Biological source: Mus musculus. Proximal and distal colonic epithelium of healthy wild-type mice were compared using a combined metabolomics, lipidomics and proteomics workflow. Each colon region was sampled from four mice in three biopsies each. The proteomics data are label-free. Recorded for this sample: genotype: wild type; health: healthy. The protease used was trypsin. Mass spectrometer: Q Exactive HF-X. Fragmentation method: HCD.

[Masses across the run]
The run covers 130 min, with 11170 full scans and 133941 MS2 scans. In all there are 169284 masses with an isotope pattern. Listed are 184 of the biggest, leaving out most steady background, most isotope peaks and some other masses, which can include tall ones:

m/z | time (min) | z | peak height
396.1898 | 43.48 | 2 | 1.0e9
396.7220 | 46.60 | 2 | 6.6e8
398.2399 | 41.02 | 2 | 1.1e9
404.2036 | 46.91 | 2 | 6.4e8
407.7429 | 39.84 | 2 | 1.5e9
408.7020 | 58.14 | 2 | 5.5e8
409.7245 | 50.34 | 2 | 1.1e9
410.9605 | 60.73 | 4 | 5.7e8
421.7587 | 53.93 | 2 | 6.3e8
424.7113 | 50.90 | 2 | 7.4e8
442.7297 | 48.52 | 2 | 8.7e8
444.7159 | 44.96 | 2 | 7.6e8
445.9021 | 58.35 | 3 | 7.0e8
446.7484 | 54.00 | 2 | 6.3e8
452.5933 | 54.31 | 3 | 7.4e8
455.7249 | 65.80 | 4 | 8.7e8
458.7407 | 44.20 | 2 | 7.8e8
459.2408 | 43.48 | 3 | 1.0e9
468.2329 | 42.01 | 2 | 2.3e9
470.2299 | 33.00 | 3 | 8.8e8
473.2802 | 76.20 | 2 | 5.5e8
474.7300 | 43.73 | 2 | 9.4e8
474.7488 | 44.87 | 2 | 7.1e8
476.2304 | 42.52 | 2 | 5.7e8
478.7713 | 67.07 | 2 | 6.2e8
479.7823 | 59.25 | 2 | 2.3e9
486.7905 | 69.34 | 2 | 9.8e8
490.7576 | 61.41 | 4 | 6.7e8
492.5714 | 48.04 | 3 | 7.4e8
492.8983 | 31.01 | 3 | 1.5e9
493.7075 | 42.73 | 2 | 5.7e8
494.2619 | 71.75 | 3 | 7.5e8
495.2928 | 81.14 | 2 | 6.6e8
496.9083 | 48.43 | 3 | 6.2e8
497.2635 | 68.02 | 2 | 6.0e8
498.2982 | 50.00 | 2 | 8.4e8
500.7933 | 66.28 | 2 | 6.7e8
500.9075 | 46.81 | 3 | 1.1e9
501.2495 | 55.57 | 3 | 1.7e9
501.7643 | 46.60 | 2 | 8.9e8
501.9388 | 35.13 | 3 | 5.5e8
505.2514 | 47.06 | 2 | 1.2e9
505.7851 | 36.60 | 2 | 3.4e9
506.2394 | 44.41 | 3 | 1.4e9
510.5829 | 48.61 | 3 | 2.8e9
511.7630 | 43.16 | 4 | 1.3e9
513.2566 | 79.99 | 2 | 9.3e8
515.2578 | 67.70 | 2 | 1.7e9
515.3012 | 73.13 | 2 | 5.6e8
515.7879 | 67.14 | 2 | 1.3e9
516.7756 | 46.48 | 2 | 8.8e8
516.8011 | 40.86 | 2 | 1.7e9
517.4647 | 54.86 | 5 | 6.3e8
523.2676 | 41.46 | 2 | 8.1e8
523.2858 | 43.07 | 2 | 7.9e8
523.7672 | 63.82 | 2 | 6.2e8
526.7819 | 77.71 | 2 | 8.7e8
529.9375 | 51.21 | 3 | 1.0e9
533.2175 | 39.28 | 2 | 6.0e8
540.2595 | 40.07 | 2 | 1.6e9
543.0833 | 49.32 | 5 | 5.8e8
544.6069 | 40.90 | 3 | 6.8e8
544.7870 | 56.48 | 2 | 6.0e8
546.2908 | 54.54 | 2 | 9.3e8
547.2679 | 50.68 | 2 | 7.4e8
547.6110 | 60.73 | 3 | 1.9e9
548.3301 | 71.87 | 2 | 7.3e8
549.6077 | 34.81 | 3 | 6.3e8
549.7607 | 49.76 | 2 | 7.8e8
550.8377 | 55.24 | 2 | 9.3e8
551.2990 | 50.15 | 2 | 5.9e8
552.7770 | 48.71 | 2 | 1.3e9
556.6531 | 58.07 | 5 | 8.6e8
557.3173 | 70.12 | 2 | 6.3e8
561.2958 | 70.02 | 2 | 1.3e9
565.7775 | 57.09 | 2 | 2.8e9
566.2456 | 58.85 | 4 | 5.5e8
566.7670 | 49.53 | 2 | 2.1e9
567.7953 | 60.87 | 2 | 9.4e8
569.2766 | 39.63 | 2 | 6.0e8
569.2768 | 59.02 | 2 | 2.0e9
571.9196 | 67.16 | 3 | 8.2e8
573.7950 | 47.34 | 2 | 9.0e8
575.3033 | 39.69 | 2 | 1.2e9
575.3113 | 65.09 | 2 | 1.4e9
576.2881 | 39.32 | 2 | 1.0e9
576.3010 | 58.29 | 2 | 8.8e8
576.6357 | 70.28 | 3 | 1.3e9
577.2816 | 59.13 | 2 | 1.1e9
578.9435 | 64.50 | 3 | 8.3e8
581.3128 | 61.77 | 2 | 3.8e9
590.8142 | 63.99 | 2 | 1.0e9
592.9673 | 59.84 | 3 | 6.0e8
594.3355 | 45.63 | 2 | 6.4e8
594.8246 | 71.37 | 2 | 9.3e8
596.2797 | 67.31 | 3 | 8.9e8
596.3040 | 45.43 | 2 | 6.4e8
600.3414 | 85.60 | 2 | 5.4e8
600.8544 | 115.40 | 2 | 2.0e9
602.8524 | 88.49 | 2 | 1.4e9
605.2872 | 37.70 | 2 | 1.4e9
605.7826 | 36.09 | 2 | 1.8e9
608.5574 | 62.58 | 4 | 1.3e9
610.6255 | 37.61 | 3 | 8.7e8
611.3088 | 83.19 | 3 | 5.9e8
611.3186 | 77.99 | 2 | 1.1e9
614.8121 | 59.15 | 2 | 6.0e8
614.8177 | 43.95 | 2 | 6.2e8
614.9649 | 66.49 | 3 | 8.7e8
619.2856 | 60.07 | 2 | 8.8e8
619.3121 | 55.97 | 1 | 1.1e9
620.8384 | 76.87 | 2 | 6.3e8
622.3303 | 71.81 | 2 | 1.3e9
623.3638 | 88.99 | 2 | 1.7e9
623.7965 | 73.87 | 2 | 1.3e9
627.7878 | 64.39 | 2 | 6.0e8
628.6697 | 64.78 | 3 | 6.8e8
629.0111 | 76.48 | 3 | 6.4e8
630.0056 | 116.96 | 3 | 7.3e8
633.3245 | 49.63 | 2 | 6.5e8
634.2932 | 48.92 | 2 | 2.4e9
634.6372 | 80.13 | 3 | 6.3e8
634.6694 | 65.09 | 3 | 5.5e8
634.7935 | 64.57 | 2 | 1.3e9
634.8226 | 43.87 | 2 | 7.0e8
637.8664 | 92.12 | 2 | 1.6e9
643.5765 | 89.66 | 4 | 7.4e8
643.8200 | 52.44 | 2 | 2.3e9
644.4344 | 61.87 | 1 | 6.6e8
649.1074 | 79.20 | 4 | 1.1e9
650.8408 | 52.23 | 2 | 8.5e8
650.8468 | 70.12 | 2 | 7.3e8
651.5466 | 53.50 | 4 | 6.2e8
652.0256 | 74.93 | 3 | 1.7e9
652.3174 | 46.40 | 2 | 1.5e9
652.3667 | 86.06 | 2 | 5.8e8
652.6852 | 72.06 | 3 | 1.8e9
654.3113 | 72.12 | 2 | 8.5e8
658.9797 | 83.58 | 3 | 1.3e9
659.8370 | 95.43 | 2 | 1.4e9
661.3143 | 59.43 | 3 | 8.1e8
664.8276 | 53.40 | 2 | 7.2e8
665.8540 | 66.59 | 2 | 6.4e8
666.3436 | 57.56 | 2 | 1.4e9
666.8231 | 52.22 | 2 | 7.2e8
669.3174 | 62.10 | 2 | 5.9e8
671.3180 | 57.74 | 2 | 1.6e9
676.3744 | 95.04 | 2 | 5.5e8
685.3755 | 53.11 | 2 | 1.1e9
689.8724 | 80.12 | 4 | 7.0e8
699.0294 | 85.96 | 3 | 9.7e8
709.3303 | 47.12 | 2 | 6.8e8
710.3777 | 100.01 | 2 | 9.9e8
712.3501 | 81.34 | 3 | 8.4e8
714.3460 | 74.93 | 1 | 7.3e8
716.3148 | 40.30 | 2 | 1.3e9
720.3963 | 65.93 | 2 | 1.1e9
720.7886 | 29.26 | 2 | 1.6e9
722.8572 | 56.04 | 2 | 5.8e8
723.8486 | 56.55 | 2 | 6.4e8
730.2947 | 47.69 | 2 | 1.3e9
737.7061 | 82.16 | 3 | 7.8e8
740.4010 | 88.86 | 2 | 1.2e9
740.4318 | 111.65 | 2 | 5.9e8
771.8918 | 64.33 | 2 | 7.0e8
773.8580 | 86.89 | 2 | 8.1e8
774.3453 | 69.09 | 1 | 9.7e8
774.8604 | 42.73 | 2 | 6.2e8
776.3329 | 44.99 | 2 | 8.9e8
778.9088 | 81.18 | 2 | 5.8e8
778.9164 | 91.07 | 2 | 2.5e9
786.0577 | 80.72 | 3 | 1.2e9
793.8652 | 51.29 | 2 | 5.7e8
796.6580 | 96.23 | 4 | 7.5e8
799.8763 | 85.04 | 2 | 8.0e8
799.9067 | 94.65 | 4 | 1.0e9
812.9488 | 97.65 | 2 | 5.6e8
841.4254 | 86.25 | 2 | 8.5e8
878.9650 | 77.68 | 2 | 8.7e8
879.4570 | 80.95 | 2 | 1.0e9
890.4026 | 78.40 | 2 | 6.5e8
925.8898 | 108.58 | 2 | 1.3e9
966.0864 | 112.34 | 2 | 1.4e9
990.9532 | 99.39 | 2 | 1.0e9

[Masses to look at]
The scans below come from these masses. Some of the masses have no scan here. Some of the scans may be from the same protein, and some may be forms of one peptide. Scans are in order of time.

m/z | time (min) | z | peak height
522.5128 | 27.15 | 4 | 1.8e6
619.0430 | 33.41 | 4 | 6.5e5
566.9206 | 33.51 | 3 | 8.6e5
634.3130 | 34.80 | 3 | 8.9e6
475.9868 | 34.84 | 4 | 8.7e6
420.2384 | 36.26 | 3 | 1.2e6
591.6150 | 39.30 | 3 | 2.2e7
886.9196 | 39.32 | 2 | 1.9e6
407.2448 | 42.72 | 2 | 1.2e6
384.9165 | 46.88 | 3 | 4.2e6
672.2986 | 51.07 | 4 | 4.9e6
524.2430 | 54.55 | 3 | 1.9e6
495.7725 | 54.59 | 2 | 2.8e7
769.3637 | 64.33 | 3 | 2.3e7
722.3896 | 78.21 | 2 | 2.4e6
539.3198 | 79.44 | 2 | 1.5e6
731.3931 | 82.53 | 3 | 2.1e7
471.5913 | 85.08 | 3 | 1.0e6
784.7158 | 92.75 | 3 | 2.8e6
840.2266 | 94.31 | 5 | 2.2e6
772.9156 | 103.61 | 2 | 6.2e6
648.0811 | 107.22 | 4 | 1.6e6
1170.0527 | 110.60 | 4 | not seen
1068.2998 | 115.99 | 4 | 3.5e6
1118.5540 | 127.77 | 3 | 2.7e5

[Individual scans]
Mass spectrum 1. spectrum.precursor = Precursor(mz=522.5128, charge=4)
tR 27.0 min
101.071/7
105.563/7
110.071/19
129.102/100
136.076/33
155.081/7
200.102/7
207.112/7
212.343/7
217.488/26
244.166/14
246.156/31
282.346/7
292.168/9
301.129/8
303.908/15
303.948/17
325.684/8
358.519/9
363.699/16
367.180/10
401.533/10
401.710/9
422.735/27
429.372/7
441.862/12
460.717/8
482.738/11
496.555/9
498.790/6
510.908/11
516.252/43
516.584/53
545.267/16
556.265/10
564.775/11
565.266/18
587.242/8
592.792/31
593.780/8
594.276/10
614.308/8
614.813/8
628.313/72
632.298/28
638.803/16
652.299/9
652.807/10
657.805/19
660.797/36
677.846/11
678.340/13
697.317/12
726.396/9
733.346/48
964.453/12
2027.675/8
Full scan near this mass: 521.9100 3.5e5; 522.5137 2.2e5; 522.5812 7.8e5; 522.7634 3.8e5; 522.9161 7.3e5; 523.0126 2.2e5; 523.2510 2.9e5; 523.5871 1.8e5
Likeliest peptide: YKGPARDPGGAGGAVTSSSHSK (confidence 0.90)
Source protein: Protein FAM83H (Fam83h, Q148V8)
Assigned peaks: 545.27 y5 | 632.30 y6 +S | 733.35 y7 +T | 367.18 y7^2 | 401.53 y14^3 | 292.17 b2 +YK | 592.79 b13^2 | 628.31 b14^2 +A | 677.85 b15^2 +V | 129.10 y1-H2O | 564.78 y13-NH3^2 | 110.07 immonium H | 136.08 immonium Y

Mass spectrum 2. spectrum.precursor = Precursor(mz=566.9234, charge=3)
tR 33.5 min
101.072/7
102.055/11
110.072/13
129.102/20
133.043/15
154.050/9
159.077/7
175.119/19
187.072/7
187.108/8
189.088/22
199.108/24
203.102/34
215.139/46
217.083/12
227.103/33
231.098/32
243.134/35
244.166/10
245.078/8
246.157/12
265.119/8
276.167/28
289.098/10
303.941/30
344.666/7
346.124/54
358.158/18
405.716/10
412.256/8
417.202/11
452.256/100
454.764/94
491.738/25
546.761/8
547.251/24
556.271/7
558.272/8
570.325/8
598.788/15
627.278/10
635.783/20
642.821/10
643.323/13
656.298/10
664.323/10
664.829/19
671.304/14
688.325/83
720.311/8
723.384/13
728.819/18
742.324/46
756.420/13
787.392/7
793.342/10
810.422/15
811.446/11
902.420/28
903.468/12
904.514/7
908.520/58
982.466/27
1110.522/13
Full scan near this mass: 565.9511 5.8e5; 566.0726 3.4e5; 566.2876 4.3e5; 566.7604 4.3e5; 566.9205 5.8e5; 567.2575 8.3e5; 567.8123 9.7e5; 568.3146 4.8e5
Likeliest peptide: LEDAC[Carbamidomethyl]QGDSGGPHVTR (confidence 0.99)
Source protein: Coagulation factor X (F10, O88947)
Assigned peaks: 175.12 y1 +R | 276.17 y2 +T | 723.38 y7 | 810.42 y8 +S | 405.72 y8^2 | 982.47 y10 +GD | 491.74 y10^2 | 1110.52 y11 +Q | 635.78 y12^2 +C[Carbamidomethyl] | 671.30 y13^2 +A | 728.82 y14^2 +D | 793.34 y15^2 +E | 243.13 b2 +LE | 358.16 b3 +D | 546.76 y11-H2O^2 | 547.25 y11-NH3^2 | 627.28 y12-NH3^2 | 720.31 y14-NH3^2 | 215.14 a2 | 101.07 immonium Q | 102.06 immonium E | 110.07 immonium H | 133.04 immonium C(cam)

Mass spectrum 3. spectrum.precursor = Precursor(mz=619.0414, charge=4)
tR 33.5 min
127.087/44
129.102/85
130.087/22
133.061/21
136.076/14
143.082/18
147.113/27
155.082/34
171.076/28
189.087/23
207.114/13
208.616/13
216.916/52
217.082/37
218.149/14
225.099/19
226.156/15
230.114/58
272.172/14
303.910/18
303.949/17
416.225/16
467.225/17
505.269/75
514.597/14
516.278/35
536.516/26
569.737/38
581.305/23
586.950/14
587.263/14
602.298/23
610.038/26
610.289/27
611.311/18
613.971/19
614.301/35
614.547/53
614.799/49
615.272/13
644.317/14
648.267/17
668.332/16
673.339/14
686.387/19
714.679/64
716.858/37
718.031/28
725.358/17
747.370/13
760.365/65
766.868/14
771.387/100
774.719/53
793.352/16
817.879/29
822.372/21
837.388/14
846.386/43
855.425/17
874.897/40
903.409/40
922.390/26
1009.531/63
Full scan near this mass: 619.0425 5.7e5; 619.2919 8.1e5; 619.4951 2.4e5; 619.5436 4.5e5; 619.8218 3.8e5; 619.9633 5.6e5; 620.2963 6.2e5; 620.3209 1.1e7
Likeliest peptide: GPKPGSGSGGGDSSEREGPEETSLAK (confidence 0.90)
Source protein: Protein FAM83H (Fam83h, Q148V8)
Assigned peaks: 147.11 y1 +K | 218.15 y2 +A | 673.34 y12^2 | 716.86 y13^2 +S | 760.37 y14^2 +S | 817.88 y15^2 +D | 846.39 y16^2 +G | 874.90 y17^2 +G | 903.41 y18^2 +G | 155.08 b2 +GP | 581.31 b7 | 668.33 b8 +S | 725.36 b9 +G | 129.10 y1-H2O | 130.09 y1-NH3 | 837.39 y16-H2O^2 | 822.37 b11-NH3 | 127.09 a2 | 614.55 p-H2O^4 | 614.80 p-H2O^4+i

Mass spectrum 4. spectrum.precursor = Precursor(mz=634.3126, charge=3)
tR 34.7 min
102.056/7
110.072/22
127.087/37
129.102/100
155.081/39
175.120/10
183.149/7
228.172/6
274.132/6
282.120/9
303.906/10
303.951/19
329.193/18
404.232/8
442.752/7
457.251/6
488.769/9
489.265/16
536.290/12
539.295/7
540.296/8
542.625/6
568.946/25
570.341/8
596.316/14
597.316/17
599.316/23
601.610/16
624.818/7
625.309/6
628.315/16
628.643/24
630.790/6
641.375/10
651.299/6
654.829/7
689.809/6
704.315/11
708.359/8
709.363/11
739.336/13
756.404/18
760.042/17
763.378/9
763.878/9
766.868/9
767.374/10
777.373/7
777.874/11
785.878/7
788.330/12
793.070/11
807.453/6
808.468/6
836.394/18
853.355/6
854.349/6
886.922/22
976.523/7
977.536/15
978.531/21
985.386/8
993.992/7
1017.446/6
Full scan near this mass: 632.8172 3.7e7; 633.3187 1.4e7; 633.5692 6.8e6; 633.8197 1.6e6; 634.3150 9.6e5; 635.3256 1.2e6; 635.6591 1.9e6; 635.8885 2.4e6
Likeliest peptide: KTTEDEPSEKDALQPGR (confidence 0.99)
Source protein: Fructose-1,6-bisphosphatase isozyme 2 (Fbp2, P70695)
Assigned peaks: 175.12 y1 +R | 329.19 y3 +PG | 457.25 y4 +Q | 570.34 y5 +L | 641.38 y6 +A | 756.40 y7 +D | 442.75 y8^2 +K | 599.32 y11^2 +PSE | 785.88 y14^2 +EDE | 836.39 y15^2 +T | 886.92 y16^2 +T | 704.32 b6 | 1017.45 b9 +PSE | 630.79 b11^2 +KD | 654.83 y12-H2O^2 | 777.37 y14-NH3^2 | 777.87 b14-H2O^2 | 628.32 p-H2O^3 | 628.64 p-NH3^3 | 102.06 immonium E

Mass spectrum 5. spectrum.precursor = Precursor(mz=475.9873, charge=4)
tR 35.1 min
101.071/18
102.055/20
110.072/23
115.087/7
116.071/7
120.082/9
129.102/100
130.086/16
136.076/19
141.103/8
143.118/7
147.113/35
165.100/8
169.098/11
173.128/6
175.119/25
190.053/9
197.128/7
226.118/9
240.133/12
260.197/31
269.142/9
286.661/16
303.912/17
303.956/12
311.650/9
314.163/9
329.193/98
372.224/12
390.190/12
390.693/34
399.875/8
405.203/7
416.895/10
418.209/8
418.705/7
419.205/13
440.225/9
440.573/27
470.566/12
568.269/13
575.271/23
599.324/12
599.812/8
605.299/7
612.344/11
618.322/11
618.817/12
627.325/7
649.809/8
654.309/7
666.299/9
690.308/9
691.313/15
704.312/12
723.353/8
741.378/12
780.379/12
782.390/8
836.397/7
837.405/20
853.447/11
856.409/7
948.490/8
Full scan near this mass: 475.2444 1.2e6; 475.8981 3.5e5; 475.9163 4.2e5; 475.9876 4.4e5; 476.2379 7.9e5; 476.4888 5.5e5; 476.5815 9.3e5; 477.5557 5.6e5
The same neutral mass as scan 4, at another charge and at about the same time. Recurring here: that scan's b6, y1, y3, y11^2 and y15^2.
Likeliest peptide: KTTEDEPSEKDALQPGR (confidence 0.90)
Source protein: Fructose-1,6-bisphosphatase isozyme 2 (Fbp2, P70695)
Assigned peaks: 175.12 y1 +R | 329.19 y3 +PG | 165.10 y3^2 | 599.32 y11^2 | 399.88 y11^3 | 836.40 y15^2 | 575.27 b5 | 704.31 b6 +E | 666.30 b12^2 | 440.23 y4-NH3 | 101.07 immonium Q | 102.06 immonium E

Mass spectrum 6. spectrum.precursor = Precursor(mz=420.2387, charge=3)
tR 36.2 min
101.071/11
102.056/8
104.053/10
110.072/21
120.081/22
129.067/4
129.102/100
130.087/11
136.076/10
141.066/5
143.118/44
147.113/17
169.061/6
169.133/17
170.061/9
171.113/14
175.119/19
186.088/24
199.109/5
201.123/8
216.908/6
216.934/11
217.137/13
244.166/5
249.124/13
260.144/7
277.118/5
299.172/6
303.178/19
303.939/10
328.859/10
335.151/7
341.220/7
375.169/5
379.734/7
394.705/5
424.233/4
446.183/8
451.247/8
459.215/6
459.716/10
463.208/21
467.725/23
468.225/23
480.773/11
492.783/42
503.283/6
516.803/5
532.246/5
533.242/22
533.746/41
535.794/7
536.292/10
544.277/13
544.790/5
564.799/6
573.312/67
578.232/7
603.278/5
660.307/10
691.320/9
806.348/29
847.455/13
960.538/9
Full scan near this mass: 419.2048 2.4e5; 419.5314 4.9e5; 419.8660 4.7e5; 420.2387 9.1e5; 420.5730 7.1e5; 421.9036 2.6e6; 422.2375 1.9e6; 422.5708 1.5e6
Likeliest peptide: IGQLSEKEVQK (confidence 0.99)
Source protein: Nexilin (Nexn, Q7TPW1)
Assigned peaks: 147.11 y1 +K | 503.28 y4 +EVQ | 847.46 y7 +SEK | 424.23 y7^2 | 960.54 y8 +L | 480.77 y8^2 | 573.31 y10^2 +GQ | 171.11 b2 +IG | 299.17 b3 +Q | 129.10 y1-H2O | 130.09 y1-NH3 | 535.79 y9-H2O^2 | 536.29 y9-NH3^2 | 564.80 y10-NH3^2 | 143.12 a2 | 101.07 immonium Q | 102.06 immonium E

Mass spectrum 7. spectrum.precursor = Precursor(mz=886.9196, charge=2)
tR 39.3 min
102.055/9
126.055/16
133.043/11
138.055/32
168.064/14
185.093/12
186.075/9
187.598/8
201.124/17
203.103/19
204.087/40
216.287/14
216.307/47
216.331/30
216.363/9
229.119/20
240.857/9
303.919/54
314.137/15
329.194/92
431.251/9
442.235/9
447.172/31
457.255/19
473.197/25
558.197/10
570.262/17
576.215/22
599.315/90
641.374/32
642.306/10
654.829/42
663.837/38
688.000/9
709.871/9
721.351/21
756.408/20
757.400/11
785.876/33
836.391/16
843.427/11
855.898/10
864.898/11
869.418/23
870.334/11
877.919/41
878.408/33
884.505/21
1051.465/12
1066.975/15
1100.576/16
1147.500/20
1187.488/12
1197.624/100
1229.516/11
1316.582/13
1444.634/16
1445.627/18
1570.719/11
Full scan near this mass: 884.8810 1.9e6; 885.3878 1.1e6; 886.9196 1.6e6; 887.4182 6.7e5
Against scan 4, the neutral mass is about 128.09 Da lighter. The peaks in common include scan 4's y3, y4, y6, y7, y11^2, y14^2 and y15^2. Moved by the same mass: scan 4's b6 to 576.22 (b5 here).
Likeliest peptide: TTEDEPSEKDALQPGR (confidence 0.99)
Source protein: Fructose-1,6-bisphosphatase isozyme 2 (Fbp2, P70695)
Assigned peaks: 329.19 y3 +PGR | 457.26 y4 +Q | 641.37 y6 +AL | 756.41 y7 +D | 884.51 y8 +K | 1100.58 y10 +SE | 1197.62 y11 +P | 599.32 y11^2 | 663.84 y12^2 +E | 721.35 y13^2 +D | 1570.72 y14 +E | 785.88 y14^2 | 836.39 y15^2 +T | 203.10 b2 +TT | 447.17 b4 +ED | 576.22 b5 +E | 1316.58 b12 | 1444.63 b13 +Q | 654.83 y12-H2O^2 | 185.09 b2-H2O | 314.14 b3-H2O | 558.20 b5-H2O | 877.92 p-H2O^2 | 878.41 p-NH3^2 | 102.06 immonium E | 1445.63 b13+i

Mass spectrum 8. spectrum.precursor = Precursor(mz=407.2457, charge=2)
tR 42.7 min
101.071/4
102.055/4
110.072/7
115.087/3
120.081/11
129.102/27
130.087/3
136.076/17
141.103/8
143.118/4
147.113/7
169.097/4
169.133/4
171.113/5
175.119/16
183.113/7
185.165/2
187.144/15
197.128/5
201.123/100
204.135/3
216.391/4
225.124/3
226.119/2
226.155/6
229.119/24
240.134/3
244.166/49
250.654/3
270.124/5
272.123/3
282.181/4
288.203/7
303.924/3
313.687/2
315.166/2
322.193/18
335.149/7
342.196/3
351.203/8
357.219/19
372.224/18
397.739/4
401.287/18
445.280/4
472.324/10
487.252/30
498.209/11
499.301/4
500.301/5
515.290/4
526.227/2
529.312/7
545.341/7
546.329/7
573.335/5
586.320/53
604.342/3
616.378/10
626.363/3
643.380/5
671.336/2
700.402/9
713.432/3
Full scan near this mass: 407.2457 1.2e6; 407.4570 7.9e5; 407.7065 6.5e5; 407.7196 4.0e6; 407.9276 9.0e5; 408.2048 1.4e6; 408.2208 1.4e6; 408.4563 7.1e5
Likeliest peptide: LGPTLQGK (confidence 0.90)
Source protein: Glycogen debranching enzyme (Agl, F8VPN4)
Assigned peaks: 147.11 y1 +K | 204.14 y2 +G | 445.28 y4 +LQ | 546.33 y5 +T | 643.38 y6 +P | 322.19 y6^2 | 700.40 y7 +G | 171.11 b2 +LG | 129.10 y1-H2O | 130.09 y1-NH3 | 315.17 y3-NH3 | 351.20 b4-H2O | 143.12 a2 | 101.07 immonium Q

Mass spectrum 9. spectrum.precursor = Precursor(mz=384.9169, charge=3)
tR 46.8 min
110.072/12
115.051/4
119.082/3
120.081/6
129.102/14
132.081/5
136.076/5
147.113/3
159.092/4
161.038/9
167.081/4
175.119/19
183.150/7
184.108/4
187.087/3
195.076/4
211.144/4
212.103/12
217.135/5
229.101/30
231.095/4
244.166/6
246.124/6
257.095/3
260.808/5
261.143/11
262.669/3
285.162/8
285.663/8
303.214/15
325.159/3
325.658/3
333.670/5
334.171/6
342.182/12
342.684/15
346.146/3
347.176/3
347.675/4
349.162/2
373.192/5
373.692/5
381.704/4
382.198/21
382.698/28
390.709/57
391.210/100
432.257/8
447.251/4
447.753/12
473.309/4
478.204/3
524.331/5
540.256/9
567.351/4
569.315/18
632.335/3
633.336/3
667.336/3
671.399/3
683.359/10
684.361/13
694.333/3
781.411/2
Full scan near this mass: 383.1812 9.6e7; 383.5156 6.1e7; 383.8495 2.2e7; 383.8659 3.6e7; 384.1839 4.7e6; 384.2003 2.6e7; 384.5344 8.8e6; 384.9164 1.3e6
Likeliest peptide: KPIIDITKPK (confidence 0.90)
Source protein: Leucine zipper transcription factor-like protein 1 (Lztfl1, Q9JHQ5)
Assigned peaks: 147.11 y1 +K | 244.17 y2 +P | 473.31 y4 +TK | 567.35 b5 | 129.10 y1-H2O

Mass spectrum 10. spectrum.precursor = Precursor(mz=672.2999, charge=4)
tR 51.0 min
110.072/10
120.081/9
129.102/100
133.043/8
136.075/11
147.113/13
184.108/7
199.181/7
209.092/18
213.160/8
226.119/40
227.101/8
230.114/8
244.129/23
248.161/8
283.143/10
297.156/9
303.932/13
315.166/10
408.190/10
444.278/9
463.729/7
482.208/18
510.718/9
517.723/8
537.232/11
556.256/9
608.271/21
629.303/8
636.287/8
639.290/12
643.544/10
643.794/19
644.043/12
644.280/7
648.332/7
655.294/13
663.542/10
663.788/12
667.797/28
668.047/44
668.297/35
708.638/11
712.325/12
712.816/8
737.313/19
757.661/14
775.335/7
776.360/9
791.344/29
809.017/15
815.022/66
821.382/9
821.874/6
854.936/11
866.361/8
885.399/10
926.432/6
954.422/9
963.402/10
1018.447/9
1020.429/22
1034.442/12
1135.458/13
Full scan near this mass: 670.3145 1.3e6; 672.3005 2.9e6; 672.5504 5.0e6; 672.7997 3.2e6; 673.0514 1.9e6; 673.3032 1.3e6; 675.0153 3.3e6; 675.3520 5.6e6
Likeliest peptide: DKATFGC[Carbamidomethyl]HETYKLDGPEEAEC[Carbamidomethyl]TK (confidence 0.99)
Source protein: Beta-2-glycoprotein 1 (Apoh, Q01339)
Assigned peaks: 147.11 y1 +K | 248.16 y2 +T | 408.19 y3 +C[Carbamidomethyl] | 537.23 y4 +E | 608.27 y5 +A | 737.31 y6 +E | 866.36 y7 +E | 963.40 y8 +P | 482.21 y8^2 | 1020.43 y9 +G | 510.72 y9^2 | 1135.46 y10 +D | 885.40 y15^2 | 636.29 y16^3 +H | 708.64 y18^3 +GC[Carbamidomethyl] | 757.66 y19^3 +F | 791.34 y20^3 +T | 815.02 y21^3 +A | 643.54 y22^4 +K | 244.13 b2 +DK | 315.17 b3 +A | 776.36 b13^2 | 556.26 b14^3 +D | 129.10 y1-H2O | 226.12 b2-H2O | 227.10 b2-NH3 | 297.16 b3-H2O | 667.80 p-H2O^4 | 668.05 p-NH3^4 | 110.07 immonium H | 120.08 immonium F | 133.04 immonium C(cam) | 136.08 immonium Y | 643.79 y22^4+i | 644.04 y22^4+2i | 668.30 p-NH3^4+i

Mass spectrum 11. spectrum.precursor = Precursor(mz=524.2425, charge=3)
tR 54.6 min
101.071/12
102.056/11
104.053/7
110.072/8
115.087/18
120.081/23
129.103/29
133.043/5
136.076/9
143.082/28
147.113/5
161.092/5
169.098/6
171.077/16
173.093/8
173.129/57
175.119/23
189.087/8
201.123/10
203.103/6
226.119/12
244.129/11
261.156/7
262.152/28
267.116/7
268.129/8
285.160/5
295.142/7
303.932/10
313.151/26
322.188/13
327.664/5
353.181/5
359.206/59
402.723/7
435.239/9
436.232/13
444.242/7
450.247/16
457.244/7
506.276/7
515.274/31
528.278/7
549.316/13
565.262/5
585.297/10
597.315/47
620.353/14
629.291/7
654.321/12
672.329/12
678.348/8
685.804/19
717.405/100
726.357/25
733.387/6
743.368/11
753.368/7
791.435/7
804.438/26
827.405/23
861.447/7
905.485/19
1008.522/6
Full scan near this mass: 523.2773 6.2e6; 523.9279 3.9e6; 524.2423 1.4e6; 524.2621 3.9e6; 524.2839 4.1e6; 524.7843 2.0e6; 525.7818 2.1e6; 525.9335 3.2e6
Likeliest peptide: TVDSC[Carbamidomethyl]FQDLKDSR (confidence 0.99)
Source protein: Leucine zipper transcription factor-like protein 1 (Lztfl1, Q9JHQ5)
Assigned peaks: 175.12 y1 +R | 262.15 y2 +S | 733.39 y6 | 861.45 y7 +Q | 1008.52 y8 +F | 685.80 y11^2 +DSC[Carbamidomethyl] | 201.12 b2 +TV | 173.13 a2 | 101.07 immonium Q | 120.08 immonium F | 133.04 immonium C(cam)
Probable co-eluting peptide: AATSPALFNR [z=2] - 143.08 b2 | 244.13 b3 | 436.23 y3 | 549.32 y4 | 620.35 y5 | 717.41 y6 | 804.44 y7 | 905.49 y8

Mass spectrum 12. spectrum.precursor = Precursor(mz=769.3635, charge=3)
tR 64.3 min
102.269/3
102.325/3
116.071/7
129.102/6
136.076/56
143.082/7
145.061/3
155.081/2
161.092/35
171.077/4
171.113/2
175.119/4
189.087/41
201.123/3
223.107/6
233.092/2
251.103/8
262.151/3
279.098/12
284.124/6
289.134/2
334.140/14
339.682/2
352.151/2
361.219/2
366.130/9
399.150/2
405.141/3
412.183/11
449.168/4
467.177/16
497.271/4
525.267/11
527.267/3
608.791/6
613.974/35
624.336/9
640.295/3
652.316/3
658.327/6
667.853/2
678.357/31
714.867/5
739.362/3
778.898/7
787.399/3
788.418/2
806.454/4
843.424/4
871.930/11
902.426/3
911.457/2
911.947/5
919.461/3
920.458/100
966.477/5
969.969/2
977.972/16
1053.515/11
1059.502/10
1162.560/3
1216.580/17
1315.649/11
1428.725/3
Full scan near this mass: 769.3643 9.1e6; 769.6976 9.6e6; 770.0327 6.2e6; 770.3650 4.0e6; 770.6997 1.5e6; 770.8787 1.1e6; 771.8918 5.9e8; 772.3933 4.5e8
Likeliest peptide: TSYDPGEQIVYSC[Carbamidomethyl]KPGYVSR (confidence 0.99)
Source protein: Beta-2-glycoprotein 1 (Apoh, Q01339)
Assigned peaks: 175.12 y1 +R | 262.15 y2 +S | 361.22 y3 +V | 678.36 y6 +PGY | 339.68 y6^2 | 806.45 y7 +K | 966.48 y8 +C[Carbamidomethyl] | 1053.52 y9 +S | 1216.58 y10 +Y | 608.79 y10^2 | 1315.65 y11 +V | 658.33 y11^2 | 1428.73 y12 +I | 714.87 y12^2 | 778.90 y13^2 +Q | 843.42 y14^2 +E | 871.93 y15^2 +G | 920.46 y16^2 +P | 977.97 y17^2 +D | 652.32 y17^3 | 1059.50 y18^2 +Y | 189.09 b2 +TS | 352.15 b3 +Y | 467.18 b4 +D | 911.46 y16-H2O^2 | 911.95 y16-NH3^2 | 171.08 b2-H2O | 334.14 b3-H2O | 449.17 b4-H2O | 161.09 a2 | 155.08 internal PG | 223.11 internal SY-CO | 233.09 internal SY-H2O | 251.10 internal SY | 279.10 internal YD | 284.12 internal PGE | 289.13 internal C[Carbamidomethyl]K | 366.13 internal SYD | 399.15 internal DPGE | 412.18 internal PGEQ | 525.27 internal PGEQI | 624.34 internal PGEQIV | 136.08 immonium Y

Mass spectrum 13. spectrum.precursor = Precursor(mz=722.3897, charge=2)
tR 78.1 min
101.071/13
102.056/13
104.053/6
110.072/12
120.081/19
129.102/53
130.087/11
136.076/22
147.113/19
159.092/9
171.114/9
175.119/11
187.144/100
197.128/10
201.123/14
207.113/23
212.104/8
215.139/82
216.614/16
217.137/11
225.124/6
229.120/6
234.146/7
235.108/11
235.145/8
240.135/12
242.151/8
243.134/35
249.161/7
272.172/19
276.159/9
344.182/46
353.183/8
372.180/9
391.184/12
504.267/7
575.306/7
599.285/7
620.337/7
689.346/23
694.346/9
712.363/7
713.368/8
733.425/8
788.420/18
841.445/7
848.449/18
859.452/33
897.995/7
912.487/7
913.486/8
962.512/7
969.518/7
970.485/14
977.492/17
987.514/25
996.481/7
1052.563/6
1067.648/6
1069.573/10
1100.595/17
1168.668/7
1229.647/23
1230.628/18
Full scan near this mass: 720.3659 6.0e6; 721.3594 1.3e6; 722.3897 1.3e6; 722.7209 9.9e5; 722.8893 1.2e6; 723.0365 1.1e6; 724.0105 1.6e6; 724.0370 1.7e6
Likeliest peptide: TIEIQAVNALDEK (confidence 0.99)
Source protein: Leucine zipper transcription factor-like protein 1 (Lztfl1, Q9JHQ5)
Assigned peaks: 147.11 y1 +K | 276.16 y2 +E | 391.18 y3 +D | 504.27 y4 +L | 575.31 y5 +A | 689.35 y6 +N | 788.42 y7 +V | 859.45 y8 +A | 987.51 y9 +Q | 1100.60 y10 +I | 1229.65 y11 +E | 215.14 b2 +TI | 344.18 b3 +E | 129.10 y1-H2O | 130.09 y1-NH3 | 841.45 y8-H2O | 970.49 y9-NH3 | 197.13 b2-H2O | 187.14 a2 | 171.11 internal AV | 201.12 internal LD-CO | 225.12 internal IE-H2O | 229.12 internal LD | 242.15 internal IQ | 243.13 internal IE | 101.07 immonium Q | 102.06 immonium E

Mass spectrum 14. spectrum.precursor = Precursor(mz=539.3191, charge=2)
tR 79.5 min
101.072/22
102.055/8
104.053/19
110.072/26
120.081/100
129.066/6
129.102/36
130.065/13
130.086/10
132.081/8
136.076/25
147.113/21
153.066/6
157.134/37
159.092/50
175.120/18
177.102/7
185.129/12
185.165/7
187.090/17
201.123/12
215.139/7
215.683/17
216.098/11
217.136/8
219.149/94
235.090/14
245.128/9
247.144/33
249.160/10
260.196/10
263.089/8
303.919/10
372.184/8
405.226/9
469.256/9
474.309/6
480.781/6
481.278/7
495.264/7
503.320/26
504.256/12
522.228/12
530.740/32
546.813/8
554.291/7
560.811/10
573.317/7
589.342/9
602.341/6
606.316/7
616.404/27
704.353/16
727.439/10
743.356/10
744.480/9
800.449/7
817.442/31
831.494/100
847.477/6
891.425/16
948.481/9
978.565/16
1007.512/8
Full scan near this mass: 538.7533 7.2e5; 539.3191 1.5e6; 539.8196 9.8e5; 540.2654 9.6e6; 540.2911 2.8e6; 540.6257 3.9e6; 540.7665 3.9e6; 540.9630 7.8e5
Likeliest peptide: VFSQLGSVLK (confidence 0.99)
Source protein: Protein arginine methyltransferase NDUFAF7, mitochondrial (Ndufaf7, Q9CWG8)
Assigned peaks: 147.11 y1 +K | 260.20 y2 +L | 503.32 y5 +GSV | 616.40 y6 +L | 831.49 y8 +SQ | 978.57 y9 +F | 247.14 b2 +VF | 129.10 y1-H2O | 130.09 y1-NH3 | 727.44 y7-NH3 | 480.78 y9-H2O^2 | 219.15 a2 | 216.10 internal SQ | 101.07 immonium Q | 120.08 immonium F | 481.28 y9-H2O^2+i

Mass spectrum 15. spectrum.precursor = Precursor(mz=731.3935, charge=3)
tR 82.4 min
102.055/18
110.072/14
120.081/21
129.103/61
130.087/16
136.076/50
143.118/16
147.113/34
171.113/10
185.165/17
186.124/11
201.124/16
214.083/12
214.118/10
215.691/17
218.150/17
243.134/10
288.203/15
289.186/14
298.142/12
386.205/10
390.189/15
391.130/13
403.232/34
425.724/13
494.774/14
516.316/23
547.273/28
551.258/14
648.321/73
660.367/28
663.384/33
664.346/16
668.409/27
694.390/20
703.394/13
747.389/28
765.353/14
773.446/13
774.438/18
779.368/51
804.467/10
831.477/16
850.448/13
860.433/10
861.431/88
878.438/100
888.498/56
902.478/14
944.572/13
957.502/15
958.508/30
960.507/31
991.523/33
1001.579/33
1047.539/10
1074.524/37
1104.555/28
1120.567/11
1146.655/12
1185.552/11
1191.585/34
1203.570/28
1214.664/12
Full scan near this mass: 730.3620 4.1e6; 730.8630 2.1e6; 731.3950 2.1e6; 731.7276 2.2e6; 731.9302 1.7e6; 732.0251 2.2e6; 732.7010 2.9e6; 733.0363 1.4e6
Likeliest peptide: KAGLANLYGISGSVNVTGDEVK (confidence 0.99)
Source protein: Fructose-1,6-bisphosphatase isozyme 2 (Fbp2, P70695)
Assigned peaks: 147.11 y1 +K | 547.27 y5 | 648.32 y6 +T | 747.39 y7 +V | 861.43 y8 +N | 960.51 y9 +V | 1047.54 y10 +S | 1104.56 y11 +G | 1191.59 y12 +S | 668.41 b7 | 831.48 b8 +Y | 888.50 b9 +G | 1001.58 b10 +I | 129.10 y1-H2O | 130.09 y1-NH3 | 120.08 b3-H2O^2 | 1214.66 b13-H2O | 102.06 immonium E | 136.08 immonium Y

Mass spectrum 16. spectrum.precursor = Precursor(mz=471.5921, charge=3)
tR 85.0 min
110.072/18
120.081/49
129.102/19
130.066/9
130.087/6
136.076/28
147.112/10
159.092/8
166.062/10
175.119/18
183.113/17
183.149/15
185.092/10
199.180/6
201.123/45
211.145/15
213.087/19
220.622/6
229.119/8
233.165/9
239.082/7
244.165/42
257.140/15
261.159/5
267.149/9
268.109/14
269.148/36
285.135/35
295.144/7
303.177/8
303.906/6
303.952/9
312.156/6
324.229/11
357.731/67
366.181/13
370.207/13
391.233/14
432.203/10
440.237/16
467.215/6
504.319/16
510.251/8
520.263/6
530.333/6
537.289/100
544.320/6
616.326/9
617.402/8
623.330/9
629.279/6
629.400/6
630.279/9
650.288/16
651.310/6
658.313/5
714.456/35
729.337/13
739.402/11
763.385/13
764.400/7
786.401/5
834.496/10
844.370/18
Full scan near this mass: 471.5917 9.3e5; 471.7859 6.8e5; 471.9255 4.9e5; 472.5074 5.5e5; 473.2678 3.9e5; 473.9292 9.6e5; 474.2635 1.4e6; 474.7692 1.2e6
Likeliest peptide: FHFFALLPHQR (confidence 0.99)
Source protein: Protein arginine methyltransferase NDUFAF7, mitochondrial (Ndufaf7, Q9CWG8)
Assigned peaks: 175.12 y1 +R | 303.18 y2 +Q | 440.24 y3 +H | 220.62 y3^2 | 537.29 y4 +P | 269.15 y4^2 | 834.50 y7 +ALL | 285.14 b2 +FH | 432.20 b3 +F | 520.26 y4-NH3 | 257.14 a2 | 324.23 internal LLP | 366.18 internal FFA | 110.07 immonium H | 120.08 immonium F
Probable co-eluting peptide: EVPLIFPK [z=2] - 147.11 y1 | 229.12 b2 | 244.17 y2 | 391.23 y3 | 504.32 y4 | 617.40 y5 | 714.46 y6

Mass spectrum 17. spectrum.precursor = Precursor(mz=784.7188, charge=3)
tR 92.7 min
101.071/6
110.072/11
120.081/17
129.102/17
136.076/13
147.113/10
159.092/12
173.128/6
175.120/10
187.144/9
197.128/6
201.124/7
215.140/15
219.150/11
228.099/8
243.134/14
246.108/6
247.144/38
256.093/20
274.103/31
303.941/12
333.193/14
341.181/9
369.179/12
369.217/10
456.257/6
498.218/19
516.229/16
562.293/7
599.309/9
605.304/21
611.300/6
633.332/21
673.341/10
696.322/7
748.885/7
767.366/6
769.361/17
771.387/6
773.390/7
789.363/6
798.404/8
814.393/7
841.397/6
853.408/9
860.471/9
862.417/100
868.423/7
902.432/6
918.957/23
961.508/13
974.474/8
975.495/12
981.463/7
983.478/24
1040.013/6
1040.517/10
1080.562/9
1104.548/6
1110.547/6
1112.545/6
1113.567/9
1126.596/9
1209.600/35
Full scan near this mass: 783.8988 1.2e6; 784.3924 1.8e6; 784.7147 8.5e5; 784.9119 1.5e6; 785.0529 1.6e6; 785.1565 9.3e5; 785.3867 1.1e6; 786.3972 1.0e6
Likeliest peptide: DGTIEIPSC[Carbamidomethyl]FKEHSSLAFWK (confidence 0.90)
Source protein: Beta-2-glycoprotein 1 (Apoh, Q01339)
Assigned peaks: 147.11 y1 +K | 333.19 y2 +W | 975.50 y8 | 1104.55 y9 +E | 862.42 y14^2 | 918.96 y15^2 +I | 983.48 y16^2 +E | 1040.01 y17^2 +I | 274.10 b3 +DGT | 516.23 b5 +IE | 129.10 y1-H2O | 853.41 y14-H2O^2 | 974.47 y16-H2O^2 | 1110.55 y19-NH3^2 | 256.09 b3-H2O | 369.18 b4-H2O | 498.22 b5-H2O | 611.30 b6-H2O | 246.11 a3 | 173.13 internal SL-CO | 187.14 internal TI-CO | 197.13 internal TI-H2O | 201.12 internal SL | 215.14 internal TI | 243.13 internal IE | 110.07 immonium H | 120.08 immonium F | 159.09 immonium W | 1040.52 y17^2+i

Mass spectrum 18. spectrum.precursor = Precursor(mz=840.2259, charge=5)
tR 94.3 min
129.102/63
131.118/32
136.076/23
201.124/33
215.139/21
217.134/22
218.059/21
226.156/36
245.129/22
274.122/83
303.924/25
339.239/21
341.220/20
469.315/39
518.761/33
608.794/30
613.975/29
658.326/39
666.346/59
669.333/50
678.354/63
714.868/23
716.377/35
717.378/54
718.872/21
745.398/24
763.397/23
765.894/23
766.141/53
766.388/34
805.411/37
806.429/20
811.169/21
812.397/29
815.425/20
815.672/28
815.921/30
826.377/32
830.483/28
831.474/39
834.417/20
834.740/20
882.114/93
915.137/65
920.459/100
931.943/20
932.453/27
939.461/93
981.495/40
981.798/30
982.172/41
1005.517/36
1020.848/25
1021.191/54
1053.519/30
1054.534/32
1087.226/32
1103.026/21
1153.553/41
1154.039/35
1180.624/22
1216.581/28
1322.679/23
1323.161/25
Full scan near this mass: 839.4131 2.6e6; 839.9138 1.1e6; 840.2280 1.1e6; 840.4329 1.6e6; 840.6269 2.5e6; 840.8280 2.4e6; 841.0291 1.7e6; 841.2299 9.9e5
Compared with scan 12, this peptide measures about 1891.02 Da heavier. Recurring here: scan 12's y6, y9, y10, y10^2, y11^2, y12^2 and y16^2.
Likeliest peptide: IC[Carbamidomethyl]PKPDDLPFATVVPLKTSYDPGEQIVYSC[Carbamidomethyl]KPGYVSR (confidence 0.90)
Source protein: Beta-2-glycoprotein 1 (Apoh, Q01339)
Assigned peaks: 678.35 y6 | 1053.52 y9 +SC[Carbamidomethyl]K | 1216.58 y10 +Y | 608.79 y10^2 | 658.33 y11^2 +V | 714.87 y12^2 +I | 920.46 y16^2 | 613.98 y16^3 | 1103.03 y19^2 +SYD | 1153.55 y20^2 +T | 1322.68 y23^2 +PLK | 882.11 y23^3 | 915.14 y24^3 +V | 1005.52 y27^3 +ATV | 1054.53 y28^3 +F | 274.12 b2 +IC[Carbamidomethyl] | 826.38 b7 | 939.46 b8 +L | 518.76 b9^2 +P | 245.13 y2-NH3 | 834.42 y14-H2O^2 | 669.33 b12-H2O^2 | 718.87 b13-H2O^2 | 201.12 internal TV | 226.16 internal PK | 339.24 internal PLK | 341.22 internal QIV | 666.35 internal PKPDDL | 136.08 immonium Y

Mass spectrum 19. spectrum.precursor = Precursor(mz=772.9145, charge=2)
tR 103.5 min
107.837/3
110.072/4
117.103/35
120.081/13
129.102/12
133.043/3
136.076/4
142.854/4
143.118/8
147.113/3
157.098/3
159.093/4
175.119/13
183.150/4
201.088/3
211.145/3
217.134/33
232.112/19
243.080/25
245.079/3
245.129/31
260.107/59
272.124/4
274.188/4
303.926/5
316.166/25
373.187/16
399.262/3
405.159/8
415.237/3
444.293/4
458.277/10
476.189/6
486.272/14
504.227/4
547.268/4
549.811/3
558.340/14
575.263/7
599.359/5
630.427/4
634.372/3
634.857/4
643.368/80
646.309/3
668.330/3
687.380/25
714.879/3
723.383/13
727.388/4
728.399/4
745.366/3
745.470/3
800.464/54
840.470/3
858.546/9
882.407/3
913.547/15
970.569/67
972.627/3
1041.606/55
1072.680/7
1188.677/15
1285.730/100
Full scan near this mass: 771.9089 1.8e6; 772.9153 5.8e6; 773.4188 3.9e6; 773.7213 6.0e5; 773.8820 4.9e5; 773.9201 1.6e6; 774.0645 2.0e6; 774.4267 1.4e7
Likeliest peptide: VC[Carbamidomethyl]PFAGILENGIVR (confidence 0.99)
Source protein: Beta-2-glycoprotein 1 (Apoh, Q01339)
Assigned peaks: 175.12 y1 +R | 274.19 y2 +V | 444.29 y4 +GI | 558.34 y5 +N | 687.38 y6 +E | 800.46 y7 +L | 913.55 y8 +I | 970.57 y9 +G | 1041.61 y10 +A | 1188.68 y11 +F | 1285.73 y12 +P | 643.37 y12^2 | 723.38 y13^2 +C[Carbamidomethyl] | 260.11 b2 +VC[Carbamidomethyl] | 504.23 b4 +PF | 575.26 b5 +A | 745.37 b7 +GI | 634.86 y12-NH3^2 | 232.11 a2 | 547.27 a5 | 217.13 internal PF-CO | 245.13 internal PF | 316.17 internal PFA | 373.19 internal PFAG | 405.16 internal C[Carbamidomethyl]PF | 486.27 internal PFAGI | 599.36 internal PFAGIL | 120.08 immonium F | 133.04 immonium C(cam)
Probable co-eluting peptide: GVDEATIIDILTKR [z=2] - 157.10 b2 | 272.12 b3 | 630.43 y5 | 858.55 y7 | 1072.68 y9

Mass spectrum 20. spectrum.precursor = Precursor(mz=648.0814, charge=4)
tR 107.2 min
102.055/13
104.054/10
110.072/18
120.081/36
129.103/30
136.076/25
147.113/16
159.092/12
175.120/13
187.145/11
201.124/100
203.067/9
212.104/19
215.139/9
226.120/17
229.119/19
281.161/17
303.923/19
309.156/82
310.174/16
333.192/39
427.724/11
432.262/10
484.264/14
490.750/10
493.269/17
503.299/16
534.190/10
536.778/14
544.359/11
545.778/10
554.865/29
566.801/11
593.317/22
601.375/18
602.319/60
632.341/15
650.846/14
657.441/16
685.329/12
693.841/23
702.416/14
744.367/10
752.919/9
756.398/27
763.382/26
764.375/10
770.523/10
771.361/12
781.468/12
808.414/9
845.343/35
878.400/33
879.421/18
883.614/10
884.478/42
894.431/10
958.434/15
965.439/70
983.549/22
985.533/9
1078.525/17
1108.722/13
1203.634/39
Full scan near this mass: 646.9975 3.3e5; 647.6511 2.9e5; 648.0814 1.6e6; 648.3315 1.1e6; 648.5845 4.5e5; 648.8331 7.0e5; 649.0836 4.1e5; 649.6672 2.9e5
Likeliest peptide: HKFMVQTIFAPPNISDMEAVWK (confidence 0.99)
Source protein: Vesicle-associated membrane protein-associated protein A (Vapa, Q9WV55)
Assigned peaks: 147.11 y1 +K | 333.19 y2 +W | 432.26 y3 +V | 503.30 y4 +A | 632.34 y5 +E | 763.38 y6 +M | 878.40 y7 +D | 965.44 y8 +S | 1078.53 y9 +I | 693.84 y12^2 +PPN | 985.53 b8 | 493.27 b8^2 | 566.80 b9^2 +F | 1203.63 b10 +A | 602.32 b10^2 | 650.85 b11^2 +P | 756.40 b13^2 +PN | 129.10 y1-H2O | 685.33 y12-NH3^2 | 427.72 b7-H2O^2 | 484.26 b8-H2O^2 | 593.32 b10-H2O^2 | 187.15 internal TI-CO | 201.12 internal IS | 203.07 internal SD | 212.10 internal PN | 215.14 internal TI | 309.16 internal PPN | 102.06 immonium E | 104.05 immonium M | 110.07 immonium H | 120.08 immonium F | 159.09 immonium W

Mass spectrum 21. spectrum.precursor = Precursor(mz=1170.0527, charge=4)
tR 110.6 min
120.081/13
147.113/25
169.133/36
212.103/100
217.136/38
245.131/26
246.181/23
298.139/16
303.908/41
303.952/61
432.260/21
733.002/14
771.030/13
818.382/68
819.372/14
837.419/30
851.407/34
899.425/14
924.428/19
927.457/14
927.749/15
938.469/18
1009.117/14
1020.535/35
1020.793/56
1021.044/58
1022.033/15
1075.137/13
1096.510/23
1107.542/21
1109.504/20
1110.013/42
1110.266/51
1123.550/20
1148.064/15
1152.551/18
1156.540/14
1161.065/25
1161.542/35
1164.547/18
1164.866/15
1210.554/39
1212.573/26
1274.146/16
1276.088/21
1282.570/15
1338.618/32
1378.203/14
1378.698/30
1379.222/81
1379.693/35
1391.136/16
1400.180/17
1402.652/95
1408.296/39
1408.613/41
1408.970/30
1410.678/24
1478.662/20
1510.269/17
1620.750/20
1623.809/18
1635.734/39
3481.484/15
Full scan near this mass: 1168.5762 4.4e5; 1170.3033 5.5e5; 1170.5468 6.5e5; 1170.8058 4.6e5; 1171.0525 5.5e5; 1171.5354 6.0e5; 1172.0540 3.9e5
Likeliest peptide: LMPNPLSC[Carbamidomethyl]GADFFGFSHPTIHNLIQSC[Carbamidomethyl]PEAQNC[Carbamidomethyl]VNYQWVK (confidence 0.90)
Source protein: Transforming growth factor beta regulator 1 (Tbrg1, Q3UB74)
Assigned peaks: 147.11 y1 +K | 246.18 y2 +V | 432.26 y3 +W | 837.42 y6 +NYQ | 1096.51 y8 +C[Carbamidomethyl]V | 1210.55 y9 +N | 1338.62 y10 +Q | 1635.73 y13 +PEA | 818.38 y13^2 | 1400.18 y23^2 | 245.13 b2 +LM | 1156.54 b31^3 | 1110.01 y18-H2O^2 | 1212.57 b22-NH3^2 | 217.14 a2 | 298.14 internal PEA | 120.08 immonium F

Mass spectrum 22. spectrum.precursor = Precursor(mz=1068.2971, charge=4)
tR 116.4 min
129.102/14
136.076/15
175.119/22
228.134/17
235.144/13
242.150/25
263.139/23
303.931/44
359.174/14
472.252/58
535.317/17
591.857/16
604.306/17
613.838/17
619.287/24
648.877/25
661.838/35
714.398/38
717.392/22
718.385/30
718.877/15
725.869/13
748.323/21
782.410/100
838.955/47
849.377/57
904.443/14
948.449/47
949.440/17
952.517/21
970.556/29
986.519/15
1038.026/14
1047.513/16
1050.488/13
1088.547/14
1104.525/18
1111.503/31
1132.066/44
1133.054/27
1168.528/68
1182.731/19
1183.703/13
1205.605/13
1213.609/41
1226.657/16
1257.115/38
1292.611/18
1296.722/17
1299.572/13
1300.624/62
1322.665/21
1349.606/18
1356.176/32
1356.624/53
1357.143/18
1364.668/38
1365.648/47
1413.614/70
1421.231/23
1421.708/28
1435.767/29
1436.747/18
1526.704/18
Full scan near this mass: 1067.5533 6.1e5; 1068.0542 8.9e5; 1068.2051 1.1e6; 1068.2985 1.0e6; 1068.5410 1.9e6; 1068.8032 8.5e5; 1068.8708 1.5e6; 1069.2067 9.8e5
Likeliest peptide: KLDVLSNSLVINMLQSSYSTC[Carbamidomethyl]VLVSEENKEAVITAQER via the M+2 peak (confidence 0.70) / KLDVLSNSLVINMLQ[Deamidated]SSYSTC[Carbamidomethyl]VLVSEENKEAVITAQER via the M+1 peak (confidence 0.15) / other (confidence 0.15)
Either deamidation, or the instrument picked a heavier isotope.
Source protein: Fructose-1,6-bisphosphatase isozyme 2 (Fbp2, P70695), if the peptide is right
Assigned peaks for the first candidate: 175.12 y1 +R | 604.31 y5 | 717.39 y6 +I | 1038.03 y18^2 | 1088.55 y19^2 +T | 1132.07 y20^2 +S | 1213.61 y21^2 +Y | 1257.12 y22^2 +S | 1300.62 y23^2 +S | 1364.67 y24^2 +Q | 970.56 b9 | 535.32 b10^2 +V | 591.86 b11^2 +I | 648.88 b12^2 +N | 714.40 b13^2 +M | 359.17 internal INM | 136.08 immonium Y

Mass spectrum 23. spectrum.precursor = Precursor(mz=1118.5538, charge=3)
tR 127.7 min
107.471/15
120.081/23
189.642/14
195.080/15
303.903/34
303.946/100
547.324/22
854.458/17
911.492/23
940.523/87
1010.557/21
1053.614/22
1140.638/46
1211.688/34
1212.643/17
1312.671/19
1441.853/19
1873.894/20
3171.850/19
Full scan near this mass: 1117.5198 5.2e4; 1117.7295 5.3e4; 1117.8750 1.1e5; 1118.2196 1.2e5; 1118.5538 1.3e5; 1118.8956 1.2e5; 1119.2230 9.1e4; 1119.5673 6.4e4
Likeliest peptide: GKYVVC[Carbamidomethyl]FDPLDGSSNIDC[Carbamidomethyl]LASIGTIFAIYR via the M+2 peak (confidence 0.55) / other (confidence 0.45)
Source protein: Fructose-1,6-bisphosphatase isozyme 2 (Fbp2, P70695), if the peptide is right
Assigned peaks: 940.52 y8 | 1053.61 y9 +I | 1140.64 y10 +S | 1211.69 y11 +A | 547.32 b5 | 120.08 immonium F

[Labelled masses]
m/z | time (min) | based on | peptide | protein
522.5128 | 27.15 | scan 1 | YKGPARDPGGAGGAVTSSSHSK | Fam83h
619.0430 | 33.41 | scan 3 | GPKPGSGSGGGDSSEREGPEETSLAK | Fam83h
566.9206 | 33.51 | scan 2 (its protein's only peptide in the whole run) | LEDAC[Carbamidomethyl]QGDSGGPHVTR | F10 (rests on one peptide)
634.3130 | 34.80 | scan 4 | KTTEDEPSEKDALQPGR | Fbp2
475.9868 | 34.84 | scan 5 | KTTEDEPSEKDALQPGR | Fbp2
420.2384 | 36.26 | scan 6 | IGQLSEKEVQK | Nexn
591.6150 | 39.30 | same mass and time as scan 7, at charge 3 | TTEDEPSEKDALQPGR | Fbp2
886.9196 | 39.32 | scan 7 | TTEDEPSEKDALQPGR | Fbp2
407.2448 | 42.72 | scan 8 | LGPTLQGK | Agl
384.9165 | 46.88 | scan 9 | KPIIDITKPK | Lztfl1
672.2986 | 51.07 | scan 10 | DKATFGC[Carbamidomethyl]HETYKLDGPEEAEC[Carbamidomethyl]TK | Apoh
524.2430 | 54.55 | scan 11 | TVDSC[Carbamidomethyl]FQDLKDSR | Lztfl1
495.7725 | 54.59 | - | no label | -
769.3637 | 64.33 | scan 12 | TSYDPGEQIVYSC[Carbamidomethyl]KPGYVSR | Apoh
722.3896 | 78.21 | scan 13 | TIEIQAVNALDEK | Lztfl1
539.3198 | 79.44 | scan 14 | VFSQLGSVLK | Ndufaf7
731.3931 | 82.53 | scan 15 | KAGLANLYGISGSVNVTGDEVK | Fbp2
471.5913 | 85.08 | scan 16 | FHFFALLPHQR | Ndufaf7
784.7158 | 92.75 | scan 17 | DGTIEIPSC[Carbamidomethyl]FKEHSSLAFWK | Apoh
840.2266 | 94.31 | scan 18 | IC[Carbamidomethyl]PKPDDLPFATVVPLKTSYDPGEQIVYSC[Carbamidomethyl]KPGYVSR | Apoh
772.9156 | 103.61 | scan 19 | VC[Carbamidomethyl]PFAGILENGIVR | Apoh
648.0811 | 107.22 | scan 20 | HKFMVQTIFAPPNISDMEAVWK | Vapa
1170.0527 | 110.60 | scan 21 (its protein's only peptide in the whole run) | LMPNPLSC[Carbamidomethyl]GADFFGFSHPTIHNLIQSC[Carbamidomethyl]PEAQNC[Carbamidomethyl]VNYQWVK | Tbrg1 (rests on one peptide)
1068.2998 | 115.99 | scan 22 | KLDVLSNSLVINMLQSSYSTC[Carbamidomethyl]VLVSEENKEAVITAQER via the M+2 peak (uncertain) | Fbp2, if the peptide is right
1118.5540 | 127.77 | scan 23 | GKYVVC[Carbamidomethyl]FDPLDGSSNIDC[Carbamidomethyl]LASIGTIFAIYR via the M+2 peak (uncertain) | Fbp2, if the peptide is right

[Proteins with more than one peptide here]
- Scans 1 and 3: 2 peptides of Protein FAM83H (Fam83h, Q148V8). These scans cover residues 632-657 and 734-755 of its 1209 residues.
- Scans 4, 5, 7 and 15: 3 peptides of Fructose-1,6-bisphosphatase isozyme 2 (Fbp2, P70695). These scans cover residues 51-72 and 142-158 of its 339 residues. Scans 22 and 23 may belong here too.
- Scans 9, 11 and 13: 3 peptides of Leucine zipper transcription factor-like protein 1 (Lztfl1, Q9JHQ5). These scans cover residues 31-43, 128-137 and 170-182 of its 299 residues.
- Scans 10, 12, 17, 18 and 19: 5 peptides of Beta-2-glycoprotein 1 (Apoh, Q01339). These scans cover residues 22-58, 83-96, 228-250 and 317-336 of its 345 residues.
- Scans 14 and 16: 2 peptides of Protein arginine methyltransferase NDUFAF7, mitochondrial (Ndufaf7, Q9CWG8). These scans cover residues 132-141 and 397-407 of its 436 residues.